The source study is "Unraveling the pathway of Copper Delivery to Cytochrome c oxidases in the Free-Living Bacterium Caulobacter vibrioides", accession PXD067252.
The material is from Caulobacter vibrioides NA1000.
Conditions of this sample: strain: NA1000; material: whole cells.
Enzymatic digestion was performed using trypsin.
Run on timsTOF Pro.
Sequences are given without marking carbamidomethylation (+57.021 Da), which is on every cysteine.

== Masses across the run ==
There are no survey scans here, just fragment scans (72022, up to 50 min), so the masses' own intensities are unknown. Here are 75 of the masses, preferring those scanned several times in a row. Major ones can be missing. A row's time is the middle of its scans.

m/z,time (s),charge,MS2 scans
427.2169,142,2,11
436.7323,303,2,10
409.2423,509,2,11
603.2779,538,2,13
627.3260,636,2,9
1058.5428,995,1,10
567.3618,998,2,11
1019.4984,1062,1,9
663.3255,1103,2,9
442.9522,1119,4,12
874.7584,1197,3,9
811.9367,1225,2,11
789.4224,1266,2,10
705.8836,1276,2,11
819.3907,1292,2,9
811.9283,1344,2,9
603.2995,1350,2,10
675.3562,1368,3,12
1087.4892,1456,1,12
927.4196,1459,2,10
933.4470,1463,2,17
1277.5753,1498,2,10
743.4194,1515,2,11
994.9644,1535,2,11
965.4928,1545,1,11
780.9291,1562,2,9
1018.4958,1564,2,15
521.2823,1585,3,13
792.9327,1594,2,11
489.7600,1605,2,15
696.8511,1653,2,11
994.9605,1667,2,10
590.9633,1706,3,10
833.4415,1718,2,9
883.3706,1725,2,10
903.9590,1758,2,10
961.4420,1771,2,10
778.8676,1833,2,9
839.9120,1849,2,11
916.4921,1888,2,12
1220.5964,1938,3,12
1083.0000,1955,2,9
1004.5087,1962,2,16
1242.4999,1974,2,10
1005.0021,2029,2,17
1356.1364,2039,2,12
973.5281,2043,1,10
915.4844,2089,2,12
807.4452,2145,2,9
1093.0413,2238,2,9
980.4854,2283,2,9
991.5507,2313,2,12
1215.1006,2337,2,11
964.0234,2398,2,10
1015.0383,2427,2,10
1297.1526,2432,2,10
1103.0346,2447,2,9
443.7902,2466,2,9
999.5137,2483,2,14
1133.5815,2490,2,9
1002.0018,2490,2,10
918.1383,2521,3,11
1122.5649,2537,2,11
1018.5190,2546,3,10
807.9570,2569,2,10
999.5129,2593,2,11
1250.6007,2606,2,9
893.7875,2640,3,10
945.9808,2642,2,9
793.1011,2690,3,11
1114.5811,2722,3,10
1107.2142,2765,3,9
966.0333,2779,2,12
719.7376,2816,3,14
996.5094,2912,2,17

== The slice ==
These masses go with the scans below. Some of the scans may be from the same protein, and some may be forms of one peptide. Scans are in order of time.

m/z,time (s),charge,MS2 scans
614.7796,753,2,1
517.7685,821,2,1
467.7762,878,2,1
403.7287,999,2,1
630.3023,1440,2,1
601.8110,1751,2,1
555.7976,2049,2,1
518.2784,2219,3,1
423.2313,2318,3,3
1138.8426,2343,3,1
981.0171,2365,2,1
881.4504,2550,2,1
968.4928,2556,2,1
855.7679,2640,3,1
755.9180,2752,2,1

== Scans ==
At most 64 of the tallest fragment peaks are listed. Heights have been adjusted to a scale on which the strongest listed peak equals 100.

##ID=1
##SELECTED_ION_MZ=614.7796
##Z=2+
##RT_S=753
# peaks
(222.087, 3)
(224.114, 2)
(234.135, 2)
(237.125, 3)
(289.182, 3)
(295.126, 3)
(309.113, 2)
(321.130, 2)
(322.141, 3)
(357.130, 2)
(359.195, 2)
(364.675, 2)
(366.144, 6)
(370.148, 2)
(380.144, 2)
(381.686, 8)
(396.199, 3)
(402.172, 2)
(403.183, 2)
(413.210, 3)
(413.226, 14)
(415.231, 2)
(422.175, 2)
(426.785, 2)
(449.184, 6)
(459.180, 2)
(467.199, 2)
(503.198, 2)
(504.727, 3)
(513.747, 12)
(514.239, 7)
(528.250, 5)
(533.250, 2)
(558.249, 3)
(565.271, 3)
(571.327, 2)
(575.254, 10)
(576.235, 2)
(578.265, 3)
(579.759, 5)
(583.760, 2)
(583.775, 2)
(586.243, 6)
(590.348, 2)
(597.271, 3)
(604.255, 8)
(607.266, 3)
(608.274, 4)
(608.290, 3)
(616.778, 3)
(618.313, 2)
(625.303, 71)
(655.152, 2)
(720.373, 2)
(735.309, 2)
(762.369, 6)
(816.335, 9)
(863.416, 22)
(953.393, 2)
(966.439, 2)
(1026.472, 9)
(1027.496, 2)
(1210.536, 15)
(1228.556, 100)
Candidates, best first:
1. AMYTHPDHTR [very high, 99%]
Peaks accounted for: y3 at 413.226, y4 at 528.250, y5 at 625.303, y6 at 762.369, y6 2+ at 381.686, y7 at 863.416, y8 at 1026.472, y8 2+ at 513.747, b3 at 366.144, b4 at 467.199, b5 at 604.255, b7 at 816.335, b8 at 953.393, y3-NH3 at 396.199, y5-NH3 at 608.274, y8-H2O 2+ at 504.727, b4-H2O at 449.184, b5-H2O at 586.243, precursor at 1228.556

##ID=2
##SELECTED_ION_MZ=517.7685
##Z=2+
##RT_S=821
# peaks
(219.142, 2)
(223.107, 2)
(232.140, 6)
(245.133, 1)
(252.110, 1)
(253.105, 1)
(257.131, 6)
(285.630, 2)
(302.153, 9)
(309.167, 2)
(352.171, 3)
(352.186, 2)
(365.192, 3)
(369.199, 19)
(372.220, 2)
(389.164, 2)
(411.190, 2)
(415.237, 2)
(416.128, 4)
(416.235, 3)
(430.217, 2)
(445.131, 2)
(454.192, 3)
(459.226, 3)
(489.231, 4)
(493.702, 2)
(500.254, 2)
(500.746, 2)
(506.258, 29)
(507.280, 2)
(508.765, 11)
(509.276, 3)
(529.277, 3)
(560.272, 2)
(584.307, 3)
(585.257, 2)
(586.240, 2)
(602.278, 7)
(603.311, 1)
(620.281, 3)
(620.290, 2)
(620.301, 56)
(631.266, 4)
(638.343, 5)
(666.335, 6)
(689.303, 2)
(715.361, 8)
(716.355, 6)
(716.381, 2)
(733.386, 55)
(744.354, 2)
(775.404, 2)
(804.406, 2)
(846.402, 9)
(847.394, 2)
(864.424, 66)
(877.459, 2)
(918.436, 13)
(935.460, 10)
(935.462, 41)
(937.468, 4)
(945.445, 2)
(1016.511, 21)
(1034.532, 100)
Candidates, best first:
1. VAMLNHHGR [very high, 99%]
Peaks accounted for: y2 at 232.140, y3 at 369.199, y4 at 506.258, y5 at 620.301, y6 at 733.386, y7 at 864.424, y8 at 935.462, b3 at 302.153, b4 at 415.237, b5 at 529.277, b6 at 666.335, y3-NH3 at 352.171, y4-NH3 at 489.231, y6-NH3 at 716.355, y7-NH3 at 847.394, y8-NH3 at 918.436, a6 at 638.343, precursor-H2O 2+ at 508.765, precursor at 1034.532, int(ML) at 245.133, int(NH) at 252.110, int(LNH) at 365.192

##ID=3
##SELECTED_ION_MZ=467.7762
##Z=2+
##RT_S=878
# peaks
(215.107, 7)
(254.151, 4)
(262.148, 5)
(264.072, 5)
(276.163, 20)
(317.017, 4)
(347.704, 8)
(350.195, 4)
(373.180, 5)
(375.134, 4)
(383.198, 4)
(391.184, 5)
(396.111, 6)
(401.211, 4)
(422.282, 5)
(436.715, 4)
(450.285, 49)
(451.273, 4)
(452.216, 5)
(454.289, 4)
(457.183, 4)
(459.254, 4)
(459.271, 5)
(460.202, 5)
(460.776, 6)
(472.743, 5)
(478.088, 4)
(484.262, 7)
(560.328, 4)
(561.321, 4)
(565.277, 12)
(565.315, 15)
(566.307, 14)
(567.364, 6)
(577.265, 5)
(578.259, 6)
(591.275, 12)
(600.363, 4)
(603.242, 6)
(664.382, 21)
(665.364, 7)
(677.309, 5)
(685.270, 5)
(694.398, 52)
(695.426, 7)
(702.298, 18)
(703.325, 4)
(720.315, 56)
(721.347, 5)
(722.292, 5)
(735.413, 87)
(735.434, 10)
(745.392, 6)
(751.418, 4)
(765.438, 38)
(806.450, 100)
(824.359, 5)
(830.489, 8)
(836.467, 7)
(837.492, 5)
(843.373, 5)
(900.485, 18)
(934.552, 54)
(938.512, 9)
Candidates, best first:
1. KAAVDFKR [very high, 98%]
Peaks accounted for: y3 at 450.285, y4 at 565.315, y5 at 664.382, y6 at 735.413, y7 at 806.450, b3-NH3 at 254.151, precursor-NH3 2+ at 459.271, precursor at 934.552

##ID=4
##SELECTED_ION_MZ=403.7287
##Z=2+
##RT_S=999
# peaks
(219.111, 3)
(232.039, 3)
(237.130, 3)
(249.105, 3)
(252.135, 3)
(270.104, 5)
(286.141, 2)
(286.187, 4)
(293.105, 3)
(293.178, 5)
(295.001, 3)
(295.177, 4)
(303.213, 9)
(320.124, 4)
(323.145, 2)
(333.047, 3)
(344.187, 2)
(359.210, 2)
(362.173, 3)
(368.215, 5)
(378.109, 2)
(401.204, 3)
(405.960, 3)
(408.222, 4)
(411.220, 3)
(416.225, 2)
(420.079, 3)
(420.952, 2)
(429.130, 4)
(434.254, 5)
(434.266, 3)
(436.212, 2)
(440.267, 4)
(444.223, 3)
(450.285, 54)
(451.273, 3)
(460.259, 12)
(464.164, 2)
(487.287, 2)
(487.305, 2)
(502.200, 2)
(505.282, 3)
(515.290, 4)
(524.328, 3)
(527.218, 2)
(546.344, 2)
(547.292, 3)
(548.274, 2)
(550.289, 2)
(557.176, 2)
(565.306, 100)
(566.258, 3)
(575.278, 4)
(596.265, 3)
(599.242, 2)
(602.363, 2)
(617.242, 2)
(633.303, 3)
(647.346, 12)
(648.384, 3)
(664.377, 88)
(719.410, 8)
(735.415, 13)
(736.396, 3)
Compared with scan 3, this peptide measures about 128.10 Da lighter. Recurring here: scan 3's y3, y4, y5 and y6.
Candidates, best first:
1. AAVDFKR [very high, 98%]
Peaks accounted for: y2 at 303.213, y3 at 450.285, y4 at 565.306, y5 at 664.377, y6 at 735.415, y6 2+ at 368.215, y2-NH3 at 286.187, y4-H2O at 547.292, y4-NH3 at 548.274, y5-NH3 at 647.346, y6-H2O 2+ at 359.210, int(AVD) at 286.141, int(VDF) at 362.173

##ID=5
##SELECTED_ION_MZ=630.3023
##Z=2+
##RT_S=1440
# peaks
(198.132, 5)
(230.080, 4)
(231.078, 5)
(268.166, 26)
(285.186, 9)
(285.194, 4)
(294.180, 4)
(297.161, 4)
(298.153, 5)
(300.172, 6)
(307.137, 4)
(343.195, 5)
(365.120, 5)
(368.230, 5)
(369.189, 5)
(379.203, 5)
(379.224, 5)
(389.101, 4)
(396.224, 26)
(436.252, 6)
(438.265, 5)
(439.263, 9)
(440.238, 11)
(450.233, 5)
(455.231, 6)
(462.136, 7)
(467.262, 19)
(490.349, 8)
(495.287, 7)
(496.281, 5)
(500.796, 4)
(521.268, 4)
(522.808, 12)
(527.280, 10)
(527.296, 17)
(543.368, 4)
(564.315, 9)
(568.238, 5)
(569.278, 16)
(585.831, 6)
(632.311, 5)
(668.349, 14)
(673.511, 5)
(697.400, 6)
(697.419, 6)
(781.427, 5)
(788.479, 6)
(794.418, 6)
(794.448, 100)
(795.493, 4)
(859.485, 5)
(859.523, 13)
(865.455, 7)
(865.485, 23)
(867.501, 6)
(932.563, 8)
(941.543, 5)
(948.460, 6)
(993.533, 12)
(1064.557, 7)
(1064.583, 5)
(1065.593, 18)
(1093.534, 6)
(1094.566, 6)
Candidates, best first:
1. FGCNLVEAGHR [high, 90%]
Peaks accounted for: y4 at 440.238, y5 at 569.278, y6 at 668.349, y7 at 781.427, b4-NH3 at 462.136

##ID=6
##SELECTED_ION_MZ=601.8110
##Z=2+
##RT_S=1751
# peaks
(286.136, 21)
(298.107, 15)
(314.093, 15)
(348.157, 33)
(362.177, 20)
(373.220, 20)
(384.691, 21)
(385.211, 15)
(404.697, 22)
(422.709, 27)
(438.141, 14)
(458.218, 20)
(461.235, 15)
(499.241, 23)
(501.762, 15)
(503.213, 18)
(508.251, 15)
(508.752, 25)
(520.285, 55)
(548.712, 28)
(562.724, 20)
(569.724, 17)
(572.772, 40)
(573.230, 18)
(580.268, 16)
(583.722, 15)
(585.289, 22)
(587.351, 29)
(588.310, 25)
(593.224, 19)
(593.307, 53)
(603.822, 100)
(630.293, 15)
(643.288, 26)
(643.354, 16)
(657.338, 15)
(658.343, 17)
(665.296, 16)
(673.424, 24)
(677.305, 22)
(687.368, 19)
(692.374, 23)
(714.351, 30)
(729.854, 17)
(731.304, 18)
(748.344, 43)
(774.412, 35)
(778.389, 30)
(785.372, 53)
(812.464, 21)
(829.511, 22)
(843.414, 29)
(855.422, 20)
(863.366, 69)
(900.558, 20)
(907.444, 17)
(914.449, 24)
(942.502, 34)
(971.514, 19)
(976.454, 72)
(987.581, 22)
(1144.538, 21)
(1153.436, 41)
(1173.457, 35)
Candidates, best first:
1. IILDACEAAAR [high, 85%]
2. something else [very low, 15%]
Peaks accounted for: y6 at 677.305, y7 at 748.344, y8 at 863.366, y9 at 976.454, y7-NH3 at 731.304, precursor-NH3 2+ at 593.307
Likely co-fragmented peptide: FAELSNETAGEHFTPR (3+), giving b3 at 348.157, y3 at 373.220, y4 at 520.285, y7 at 843.414, y8 at 914.449, y10 at 1144.538

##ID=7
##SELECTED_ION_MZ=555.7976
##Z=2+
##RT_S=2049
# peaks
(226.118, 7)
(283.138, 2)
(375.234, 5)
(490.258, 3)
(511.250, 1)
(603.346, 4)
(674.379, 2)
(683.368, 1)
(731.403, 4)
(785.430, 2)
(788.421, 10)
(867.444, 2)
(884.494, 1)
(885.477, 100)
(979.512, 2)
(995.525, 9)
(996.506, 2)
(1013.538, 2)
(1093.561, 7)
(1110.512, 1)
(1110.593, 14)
Candidates, best first:
1. PQPGGALDSLR [very high, 99%]
Peaks accounted for: y3 at 375.234, y4 at 490.258, y5 at 603.346, y6 at 674.379, y7 at 731.403, y8 at 788.421, y9 at 885.477, y10 at 1013.538, b2 at 226.118, y10-H2O at 995.525, y10-NH3 at 996.506, precursor at 1110.593, int(QPG) at 283.138, int(PGGALD) at 511.250

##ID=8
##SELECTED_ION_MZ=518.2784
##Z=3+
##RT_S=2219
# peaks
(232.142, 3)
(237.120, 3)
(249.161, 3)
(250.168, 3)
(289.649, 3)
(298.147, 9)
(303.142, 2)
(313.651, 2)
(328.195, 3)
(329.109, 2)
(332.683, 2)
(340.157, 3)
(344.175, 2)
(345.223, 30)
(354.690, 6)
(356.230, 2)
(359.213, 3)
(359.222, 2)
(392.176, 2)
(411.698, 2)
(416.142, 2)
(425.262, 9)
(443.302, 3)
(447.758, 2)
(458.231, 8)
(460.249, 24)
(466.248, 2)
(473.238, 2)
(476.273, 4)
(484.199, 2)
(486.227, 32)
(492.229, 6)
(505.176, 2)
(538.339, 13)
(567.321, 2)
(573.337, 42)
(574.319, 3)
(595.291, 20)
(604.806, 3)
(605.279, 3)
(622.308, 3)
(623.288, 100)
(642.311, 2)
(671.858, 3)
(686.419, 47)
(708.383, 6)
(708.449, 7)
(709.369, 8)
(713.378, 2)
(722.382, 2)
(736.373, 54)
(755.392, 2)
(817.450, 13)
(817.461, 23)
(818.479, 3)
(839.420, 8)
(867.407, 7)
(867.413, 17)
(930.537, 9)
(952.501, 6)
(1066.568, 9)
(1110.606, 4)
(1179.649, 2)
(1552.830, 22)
Candidates, best first:
1. ERAEHLMLLDLGR [very high, 99%]
Peaks accounted for: y2 at 232.142, y3 at 345.223, y4 at 460.249, y5 at 573.337, y6 at 686.419, y7 at 817.461, y8 at 930.537, b4 at 486.227, b5 at 623.288, b6 at 736.373, b7 at 867.413, b10 2+ at 604.806, y3-NH3 at 328.195, b3-NH3 at 340.157, b5-H2O at 605.279, b5-H2O 2+ at 303.142, a5 at 595.291, a7 at 839.420, precursor at 1552.830

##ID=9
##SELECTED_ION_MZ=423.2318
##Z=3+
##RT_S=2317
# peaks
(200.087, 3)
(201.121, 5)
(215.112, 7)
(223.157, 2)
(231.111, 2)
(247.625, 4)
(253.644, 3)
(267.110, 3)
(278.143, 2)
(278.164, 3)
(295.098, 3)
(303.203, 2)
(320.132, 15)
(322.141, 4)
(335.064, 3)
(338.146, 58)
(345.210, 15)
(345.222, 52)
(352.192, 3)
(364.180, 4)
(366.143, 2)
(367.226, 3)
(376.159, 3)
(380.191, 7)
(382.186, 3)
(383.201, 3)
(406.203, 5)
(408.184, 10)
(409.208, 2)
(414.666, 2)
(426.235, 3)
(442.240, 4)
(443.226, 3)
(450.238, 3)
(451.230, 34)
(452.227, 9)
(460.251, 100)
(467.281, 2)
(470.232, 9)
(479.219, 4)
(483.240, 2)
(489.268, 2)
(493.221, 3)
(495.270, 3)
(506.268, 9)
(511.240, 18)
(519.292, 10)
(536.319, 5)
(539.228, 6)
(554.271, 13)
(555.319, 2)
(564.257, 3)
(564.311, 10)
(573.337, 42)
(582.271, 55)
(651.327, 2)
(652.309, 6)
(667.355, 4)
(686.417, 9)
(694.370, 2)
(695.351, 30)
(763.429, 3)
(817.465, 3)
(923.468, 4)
Relative to scan 8, this peptide measures about 285.14 Da lighter. Shared peaks include that scan's y3, y4, y5, y6 and y7. Moved by the same mass: scan 8's b5 to 338.146 (b3 here), b6 to 451.230 (b4 here), b7 to 582.271 (b5 here).
Candidates, best first:
1. AEHLMLLDLGR [very high, 99%]
Peaks accounted for: y3 at 345.222, y4 at 460.251, y5 at 573.337, y6 at 686.417, y7 at 817.465, b3 at 338.146, b4 at 451.230, b5 at 582.271, b6 at 695.351, b8 at 923.468, y2-NH3 at 215.112, y4-H2O at 442.240, y4-NH3 at 443.226, y5-H2O at 555.319, y5-H2O 2+ at 278.164, b3-H2O at 320.132, b5-H2O at 564.257, a6 at 667.355, int(EH) at 267.110, int(EHL) at 380.191

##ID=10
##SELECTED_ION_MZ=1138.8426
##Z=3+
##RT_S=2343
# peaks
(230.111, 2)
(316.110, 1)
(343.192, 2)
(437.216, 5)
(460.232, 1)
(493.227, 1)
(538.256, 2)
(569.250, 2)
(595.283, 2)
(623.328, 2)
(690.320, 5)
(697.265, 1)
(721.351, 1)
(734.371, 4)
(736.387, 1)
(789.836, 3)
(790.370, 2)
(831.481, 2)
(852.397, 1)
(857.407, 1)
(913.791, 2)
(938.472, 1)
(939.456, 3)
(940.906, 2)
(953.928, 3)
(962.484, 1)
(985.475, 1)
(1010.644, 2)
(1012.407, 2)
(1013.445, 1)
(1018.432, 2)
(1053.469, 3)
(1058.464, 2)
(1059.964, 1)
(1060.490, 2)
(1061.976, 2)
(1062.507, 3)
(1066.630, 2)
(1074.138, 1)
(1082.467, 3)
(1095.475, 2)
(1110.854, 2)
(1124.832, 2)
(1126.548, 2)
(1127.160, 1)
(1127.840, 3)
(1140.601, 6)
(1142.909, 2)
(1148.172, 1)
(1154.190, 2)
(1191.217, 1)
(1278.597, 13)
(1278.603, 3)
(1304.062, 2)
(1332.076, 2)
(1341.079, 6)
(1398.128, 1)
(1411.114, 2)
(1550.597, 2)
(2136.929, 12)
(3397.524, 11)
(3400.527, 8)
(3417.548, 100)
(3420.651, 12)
Candidates, best first:
1. LQTDYIDLYQSHQDDAETPQDETLSAFDR [high, 90%]
Peaks accounted for: y3 at 437.216, y5 at 595.283, y8 at 938.472, y9 at 1053.469, y11 at 1278.597, y12 2+ at 690.320, y14 2+ at 790.370, y23 2+ at 1341.079, y27 3+ at 1058.464, b3 at 343.192, b6 at 734.371, b8 at 962.484, b16 2+ at 953.928, b17 2+ at 1018.432, b18 at 2136.929, y23-H2O 2+ at 1332.076, b14-NH3 2+ at 852.397, b18-H2O 2+ at 1059.964, int(TDYI) at 493.227

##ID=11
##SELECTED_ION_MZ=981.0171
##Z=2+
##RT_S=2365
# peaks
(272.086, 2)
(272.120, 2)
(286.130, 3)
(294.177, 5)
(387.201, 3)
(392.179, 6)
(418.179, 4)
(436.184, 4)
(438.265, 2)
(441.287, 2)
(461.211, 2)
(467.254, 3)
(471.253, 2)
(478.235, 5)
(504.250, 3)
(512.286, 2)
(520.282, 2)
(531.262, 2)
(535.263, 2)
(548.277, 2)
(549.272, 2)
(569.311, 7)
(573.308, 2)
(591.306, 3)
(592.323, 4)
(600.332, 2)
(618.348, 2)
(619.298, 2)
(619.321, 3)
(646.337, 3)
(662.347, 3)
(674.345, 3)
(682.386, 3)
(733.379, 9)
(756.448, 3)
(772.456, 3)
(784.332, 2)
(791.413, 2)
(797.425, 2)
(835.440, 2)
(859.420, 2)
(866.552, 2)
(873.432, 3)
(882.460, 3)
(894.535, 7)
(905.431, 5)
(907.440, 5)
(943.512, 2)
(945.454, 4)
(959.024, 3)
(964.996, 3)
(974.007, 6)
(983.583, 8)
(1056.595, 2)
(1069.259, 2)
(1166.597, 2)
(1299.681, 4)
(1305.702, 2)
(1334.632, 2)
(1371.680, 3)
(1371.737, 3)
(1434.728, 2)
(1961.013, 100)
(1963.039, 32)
Candidates, best first:
1. AKDYIAAGDIFQVVASHR [high, 90%]
Peaks accounted for: y5 at 569.311, y8 at 943.512, y9 at 1056.595, y12 at 1299.681, b4 at 478.235, b5 at 591.306, b6 at 662.347, b7 at 733.379, b9 at 905.431, y9-NH3 2+ at 520.282, b4-NH3 at 461.211, b5-H2O at 573.308, precursor at 1961.013

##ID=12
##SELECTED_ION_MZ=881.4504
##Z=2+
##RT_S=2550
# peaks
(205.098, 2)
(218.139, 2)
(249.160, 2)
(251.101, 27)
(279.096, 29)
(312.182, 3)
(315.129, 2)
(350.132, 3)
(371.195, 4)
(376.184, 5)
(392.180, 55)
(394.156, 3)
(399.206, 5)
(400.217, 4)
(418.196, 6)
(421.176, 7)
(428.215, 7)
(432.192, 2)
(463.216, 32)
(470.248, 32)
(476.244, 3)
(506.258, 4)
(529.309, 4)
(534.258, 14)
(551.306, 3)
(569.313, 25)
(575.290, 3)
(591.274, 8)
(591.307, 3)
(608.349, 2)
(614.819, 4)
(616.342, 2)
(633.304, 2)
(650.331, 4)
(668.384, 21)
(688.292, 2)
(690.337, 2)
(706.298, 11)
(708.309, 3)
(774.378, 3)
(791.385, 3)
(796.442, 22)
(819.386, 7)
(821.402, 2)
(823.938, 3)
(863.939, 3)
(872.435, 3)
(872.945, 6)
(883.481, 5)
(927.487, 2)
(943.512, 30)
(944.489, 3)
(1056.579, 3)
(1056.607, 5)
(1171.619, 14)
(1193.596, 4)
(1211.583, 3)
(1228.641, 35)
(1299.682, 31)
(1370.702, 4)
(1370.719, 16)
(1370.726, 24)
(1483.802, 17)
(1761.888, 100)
Relative to scan 11, the neutral mass is about 199.13 Da lighter. Recurring here: that scan's y5, y8, y9 and y12. Shifted by that mass: scan 11's b4 to 279.096 (b2 here), b5 to 392.180 (b3 here), b6 to 463.216 (b4 here), b7 to 534.258 (b5 here), b9 to 706.298 (b7 here).
Candidates, best first:
1. DYIAAGDIFQVVASHR [very high, 99%]
Peaks accounted for: y2 at 312.182, y3 at 399.206, y4 at 470.248, y5 at 569.313, y6 at 668.384, y7 at 796.442, y8 at 943.512, y9 at 1056.607, y10 at 1171.619, y11 at 1228.641, y11 2+ at 614.819, y12 at 1299.682, y12 2+ at 650.331, y13 at 1370.719, y14 at 1483.802, y15 2+ at 823.938, b2 at 279.096, b3 at 392.180, b4 at 463.216, b5 at 534.258, b6 at 591.274, b7 at 706.298, b8 at 819.386, b11 at 1193.596, y5-H2O at 551.306, b7-H2O at 688.292, a2 at 251.101, a5 at 506.258, precursor-H2O 2+ at 872.435, precursor-NH3 2+ at 872.945, precursor at 1761.888, int(AAGD) at 315.129, int(DIF) at 376.184

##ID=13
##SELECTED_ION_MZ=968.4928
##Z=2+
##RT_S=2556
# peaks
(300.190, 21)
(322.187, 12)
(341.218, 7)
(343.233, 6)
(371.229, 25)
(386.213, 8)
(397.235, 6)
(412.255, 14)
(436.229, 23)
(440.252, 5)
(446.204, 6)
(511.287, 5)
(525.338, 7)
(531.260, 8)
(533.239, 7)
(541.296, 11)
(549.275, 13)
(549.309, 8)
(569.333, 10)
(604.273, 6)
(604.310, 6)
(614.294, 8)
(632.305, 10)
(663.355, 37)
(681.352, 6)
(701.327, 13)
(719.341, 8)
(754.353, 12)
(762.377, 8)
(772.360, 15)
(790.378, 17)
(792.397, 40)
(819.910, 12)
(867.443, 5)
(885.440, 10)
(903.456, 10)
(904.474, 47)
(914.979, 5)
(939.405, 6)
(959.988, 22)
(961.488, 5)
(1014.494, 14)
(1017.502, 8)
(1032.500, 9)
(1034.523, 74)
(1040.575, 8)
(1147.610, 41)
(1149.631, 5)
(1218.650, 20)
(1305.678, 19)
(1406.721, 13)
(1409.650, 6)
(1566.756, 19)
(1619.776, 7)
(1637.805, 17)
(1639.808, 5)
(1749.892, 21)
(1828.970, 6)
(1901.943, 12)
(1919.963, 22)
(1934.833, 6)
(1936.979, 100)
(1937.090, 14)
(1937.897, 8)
Candidates, best first: none found
Part of the spectrum fits: SVLACTSALELENLNFR (2+), giving b3 at 300.190, y2 at 322.187, b4 at 371.229, y3 at 436.229, b5 at 531.260, b6 at 632.305, y5 at 663.355, b7 at 719.341, b8 at 790.378, y6 at 792.397, b9 at 903.456, b10 at 1032.500, y8 at 1034.523, y9 at 1147.610, y10 at 1218.650, y11 at 1305.678, y12 at 1406.721, y13 at 1566.756, y14 at 1637.805

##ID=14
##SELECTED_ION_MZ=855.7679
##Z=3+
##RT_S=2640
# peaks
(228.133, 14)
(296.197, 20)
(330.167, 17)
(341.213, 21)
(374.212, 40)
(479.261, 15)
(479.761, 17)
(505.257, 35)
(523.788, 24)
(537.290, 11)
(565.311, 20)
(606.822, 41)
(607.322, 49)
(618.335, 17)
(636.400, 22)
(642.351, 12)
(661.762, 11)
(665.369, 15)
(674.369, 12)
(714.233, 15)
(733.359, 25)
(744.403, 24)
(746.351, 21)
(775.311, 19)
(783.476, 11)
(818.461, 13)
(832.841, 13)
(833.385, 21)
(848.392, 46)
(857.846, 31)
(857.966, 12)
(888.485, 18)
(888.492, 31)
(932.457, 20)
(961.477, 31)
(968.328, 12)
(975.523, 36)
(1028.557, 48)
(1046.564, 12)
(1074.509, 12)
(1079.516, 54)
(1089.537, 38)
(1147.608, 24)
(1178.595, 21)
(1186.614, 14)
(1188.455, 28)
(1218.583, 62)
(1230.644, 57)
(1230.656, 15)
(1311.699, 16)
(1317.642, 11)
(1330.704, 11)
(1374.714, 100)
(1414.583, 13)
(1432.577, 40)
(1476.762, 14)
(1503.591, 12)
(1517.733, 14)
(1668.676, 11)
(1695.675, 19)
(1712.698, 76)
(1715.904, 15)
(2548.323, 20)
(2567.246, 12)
Candidates, best first:
1. HPSITAPIASATTVEQLDDLMGAAR [very high, 99%]
Peaks accounted for: y4 at 374.212, y5 at 505.257, y6 at 618.335, y7 at 733.359, y8 at 848.392, y9 at 961.477, y10 at 1089.537, y11 at 1218.583, y12 at 1317.642, b6 at 607.322, b9 at 888.492, b10 at 975.523, b11 at 1046.564, b11 2+ at 523.788, b12 at 1147.608, b14 2+ at 674.369, b15 at 1476.762, b10-H2O 2+ at 479.261, b11-H2O at 1028.557, b12-H2O 2+ at 565.311, b13-H2O at 1230.644, b14-H2O 2+ at 665.369, int(TVE) at 330.167, b10-H2O 2+ isotope at 479.761

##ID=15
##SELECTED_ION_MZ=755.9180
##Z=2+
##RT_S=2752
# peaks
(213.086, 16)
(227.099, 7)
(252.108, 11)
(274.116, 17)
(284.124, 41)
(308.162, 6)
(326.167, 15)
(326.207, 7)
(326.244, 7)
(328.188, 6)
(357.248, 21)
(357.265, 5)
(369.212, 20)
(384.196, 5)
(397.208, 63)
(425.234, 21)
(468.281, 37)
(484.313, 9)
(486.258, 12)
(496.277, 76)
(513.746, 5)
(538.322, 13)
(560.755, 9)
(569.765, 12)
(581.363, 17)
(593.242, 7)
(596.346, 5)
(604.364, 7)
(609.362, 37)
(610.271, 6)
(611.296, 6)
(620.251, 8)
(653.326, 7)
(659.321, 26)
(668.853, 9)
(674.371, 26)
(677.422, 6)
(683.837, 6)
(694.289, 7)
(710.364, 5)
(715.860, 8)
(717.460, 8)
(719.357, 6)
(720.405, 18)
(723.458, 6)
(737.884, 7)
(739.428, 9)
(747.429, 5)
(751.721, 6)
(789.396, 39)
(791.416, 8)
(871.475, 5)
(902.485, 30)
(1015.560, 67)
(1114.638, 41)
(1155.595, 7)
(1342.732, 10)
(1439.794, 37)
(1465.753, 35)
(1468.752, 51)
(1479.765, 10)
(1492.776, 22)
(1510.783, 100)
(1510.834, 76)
Candidates, best first:
1. APDLVILDWMLPK [very high, 99%]
Peaks accounted for: y3 at 357.248, y5 at 674.371, y6 at 789.396, y7 at 902.485, y8 at 1015.560, y9 at 1114.638, y11 at 1342.732, y12 at 1439.794, y12 2+ at 720.405, b3 at 284.124, b4 at 397.208, b5 at 496.277, b6 at 609.362, a4 at 369.212, a5 at 468.281, a6 at 581.363, precursor at 1510.834, int(PD) at 213.086, int(LVI) at 326.244, int(DLV) at 328.188, int(PDLVI) at 538.322

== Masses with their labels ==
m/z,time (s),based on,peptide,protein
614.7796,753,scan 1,AMYTHPDHTR,Acetyltransferase (A0A0H3C785)
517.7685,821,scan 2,VAMLNHHGR,trpE
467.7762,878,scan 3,KAAVDFKR,O-antigen polymerase (A0A0H3C5B6)
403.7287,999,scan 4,AAVDFKR,O-antigen polymerase (A0A0H3C5B6)
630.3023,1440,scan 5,FGCNLVEAGHR,CC_2483
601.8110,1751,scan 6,IILDACEAAAR,Acetyltransferase (A0A0H3C785)
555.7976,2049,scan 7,PQPGGALDSLR,trpE
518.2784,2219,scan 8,ERAEHLMLLDLGR,trpE
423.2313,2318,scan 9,AEHLMLLDLGR,trpE
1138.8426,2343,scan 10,LQTDYIDLYQSHQDDAETPQDETLSAFDR,Aldo-keto reductase (A0A0H3CBB2)
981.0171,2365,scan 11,AKDYIAAGDIFQVVASHR,trpE
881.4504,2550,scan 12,DYIAAGDIFQVVASHR,trpE
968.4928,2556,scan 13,unlabelled,-
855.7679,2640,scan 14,HPSITAPIASATTVEQLDDLMGAAR,Aldo-keto reductase (A0A0H3CBB2)
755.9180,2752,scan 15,APDLVILDWMLPK,phoB

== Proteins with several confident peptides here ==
- Scans 1 and 6: 2 peptides of Acetyltransferase (CCNA_01147, A0A0H3C785). These scans cover residues 108-117 and 123-133 of its 182 residues.
- Scans 2, 7, 8, 9, 11 and 12: 6 peptides of Anthranilate synthase component 1 (trpE, A0A0H3C9J6). These scans cover residues 95-105, 238-255, 337-349 and 355-363 of its 513 residues.
- Scans 3 and 4: 2 peptides of O-antigen polymerase (CCNA_00164, A0A0H3C5B6). These scans cover residues 540-547 of its 641 residues.
- Scans 10 and 14: 2 peptides of Aldo-keto reductase (CCNA_02724, A0A0H3CBB2). These scans cover residues 113-141 and 274-298 of its 314 residues.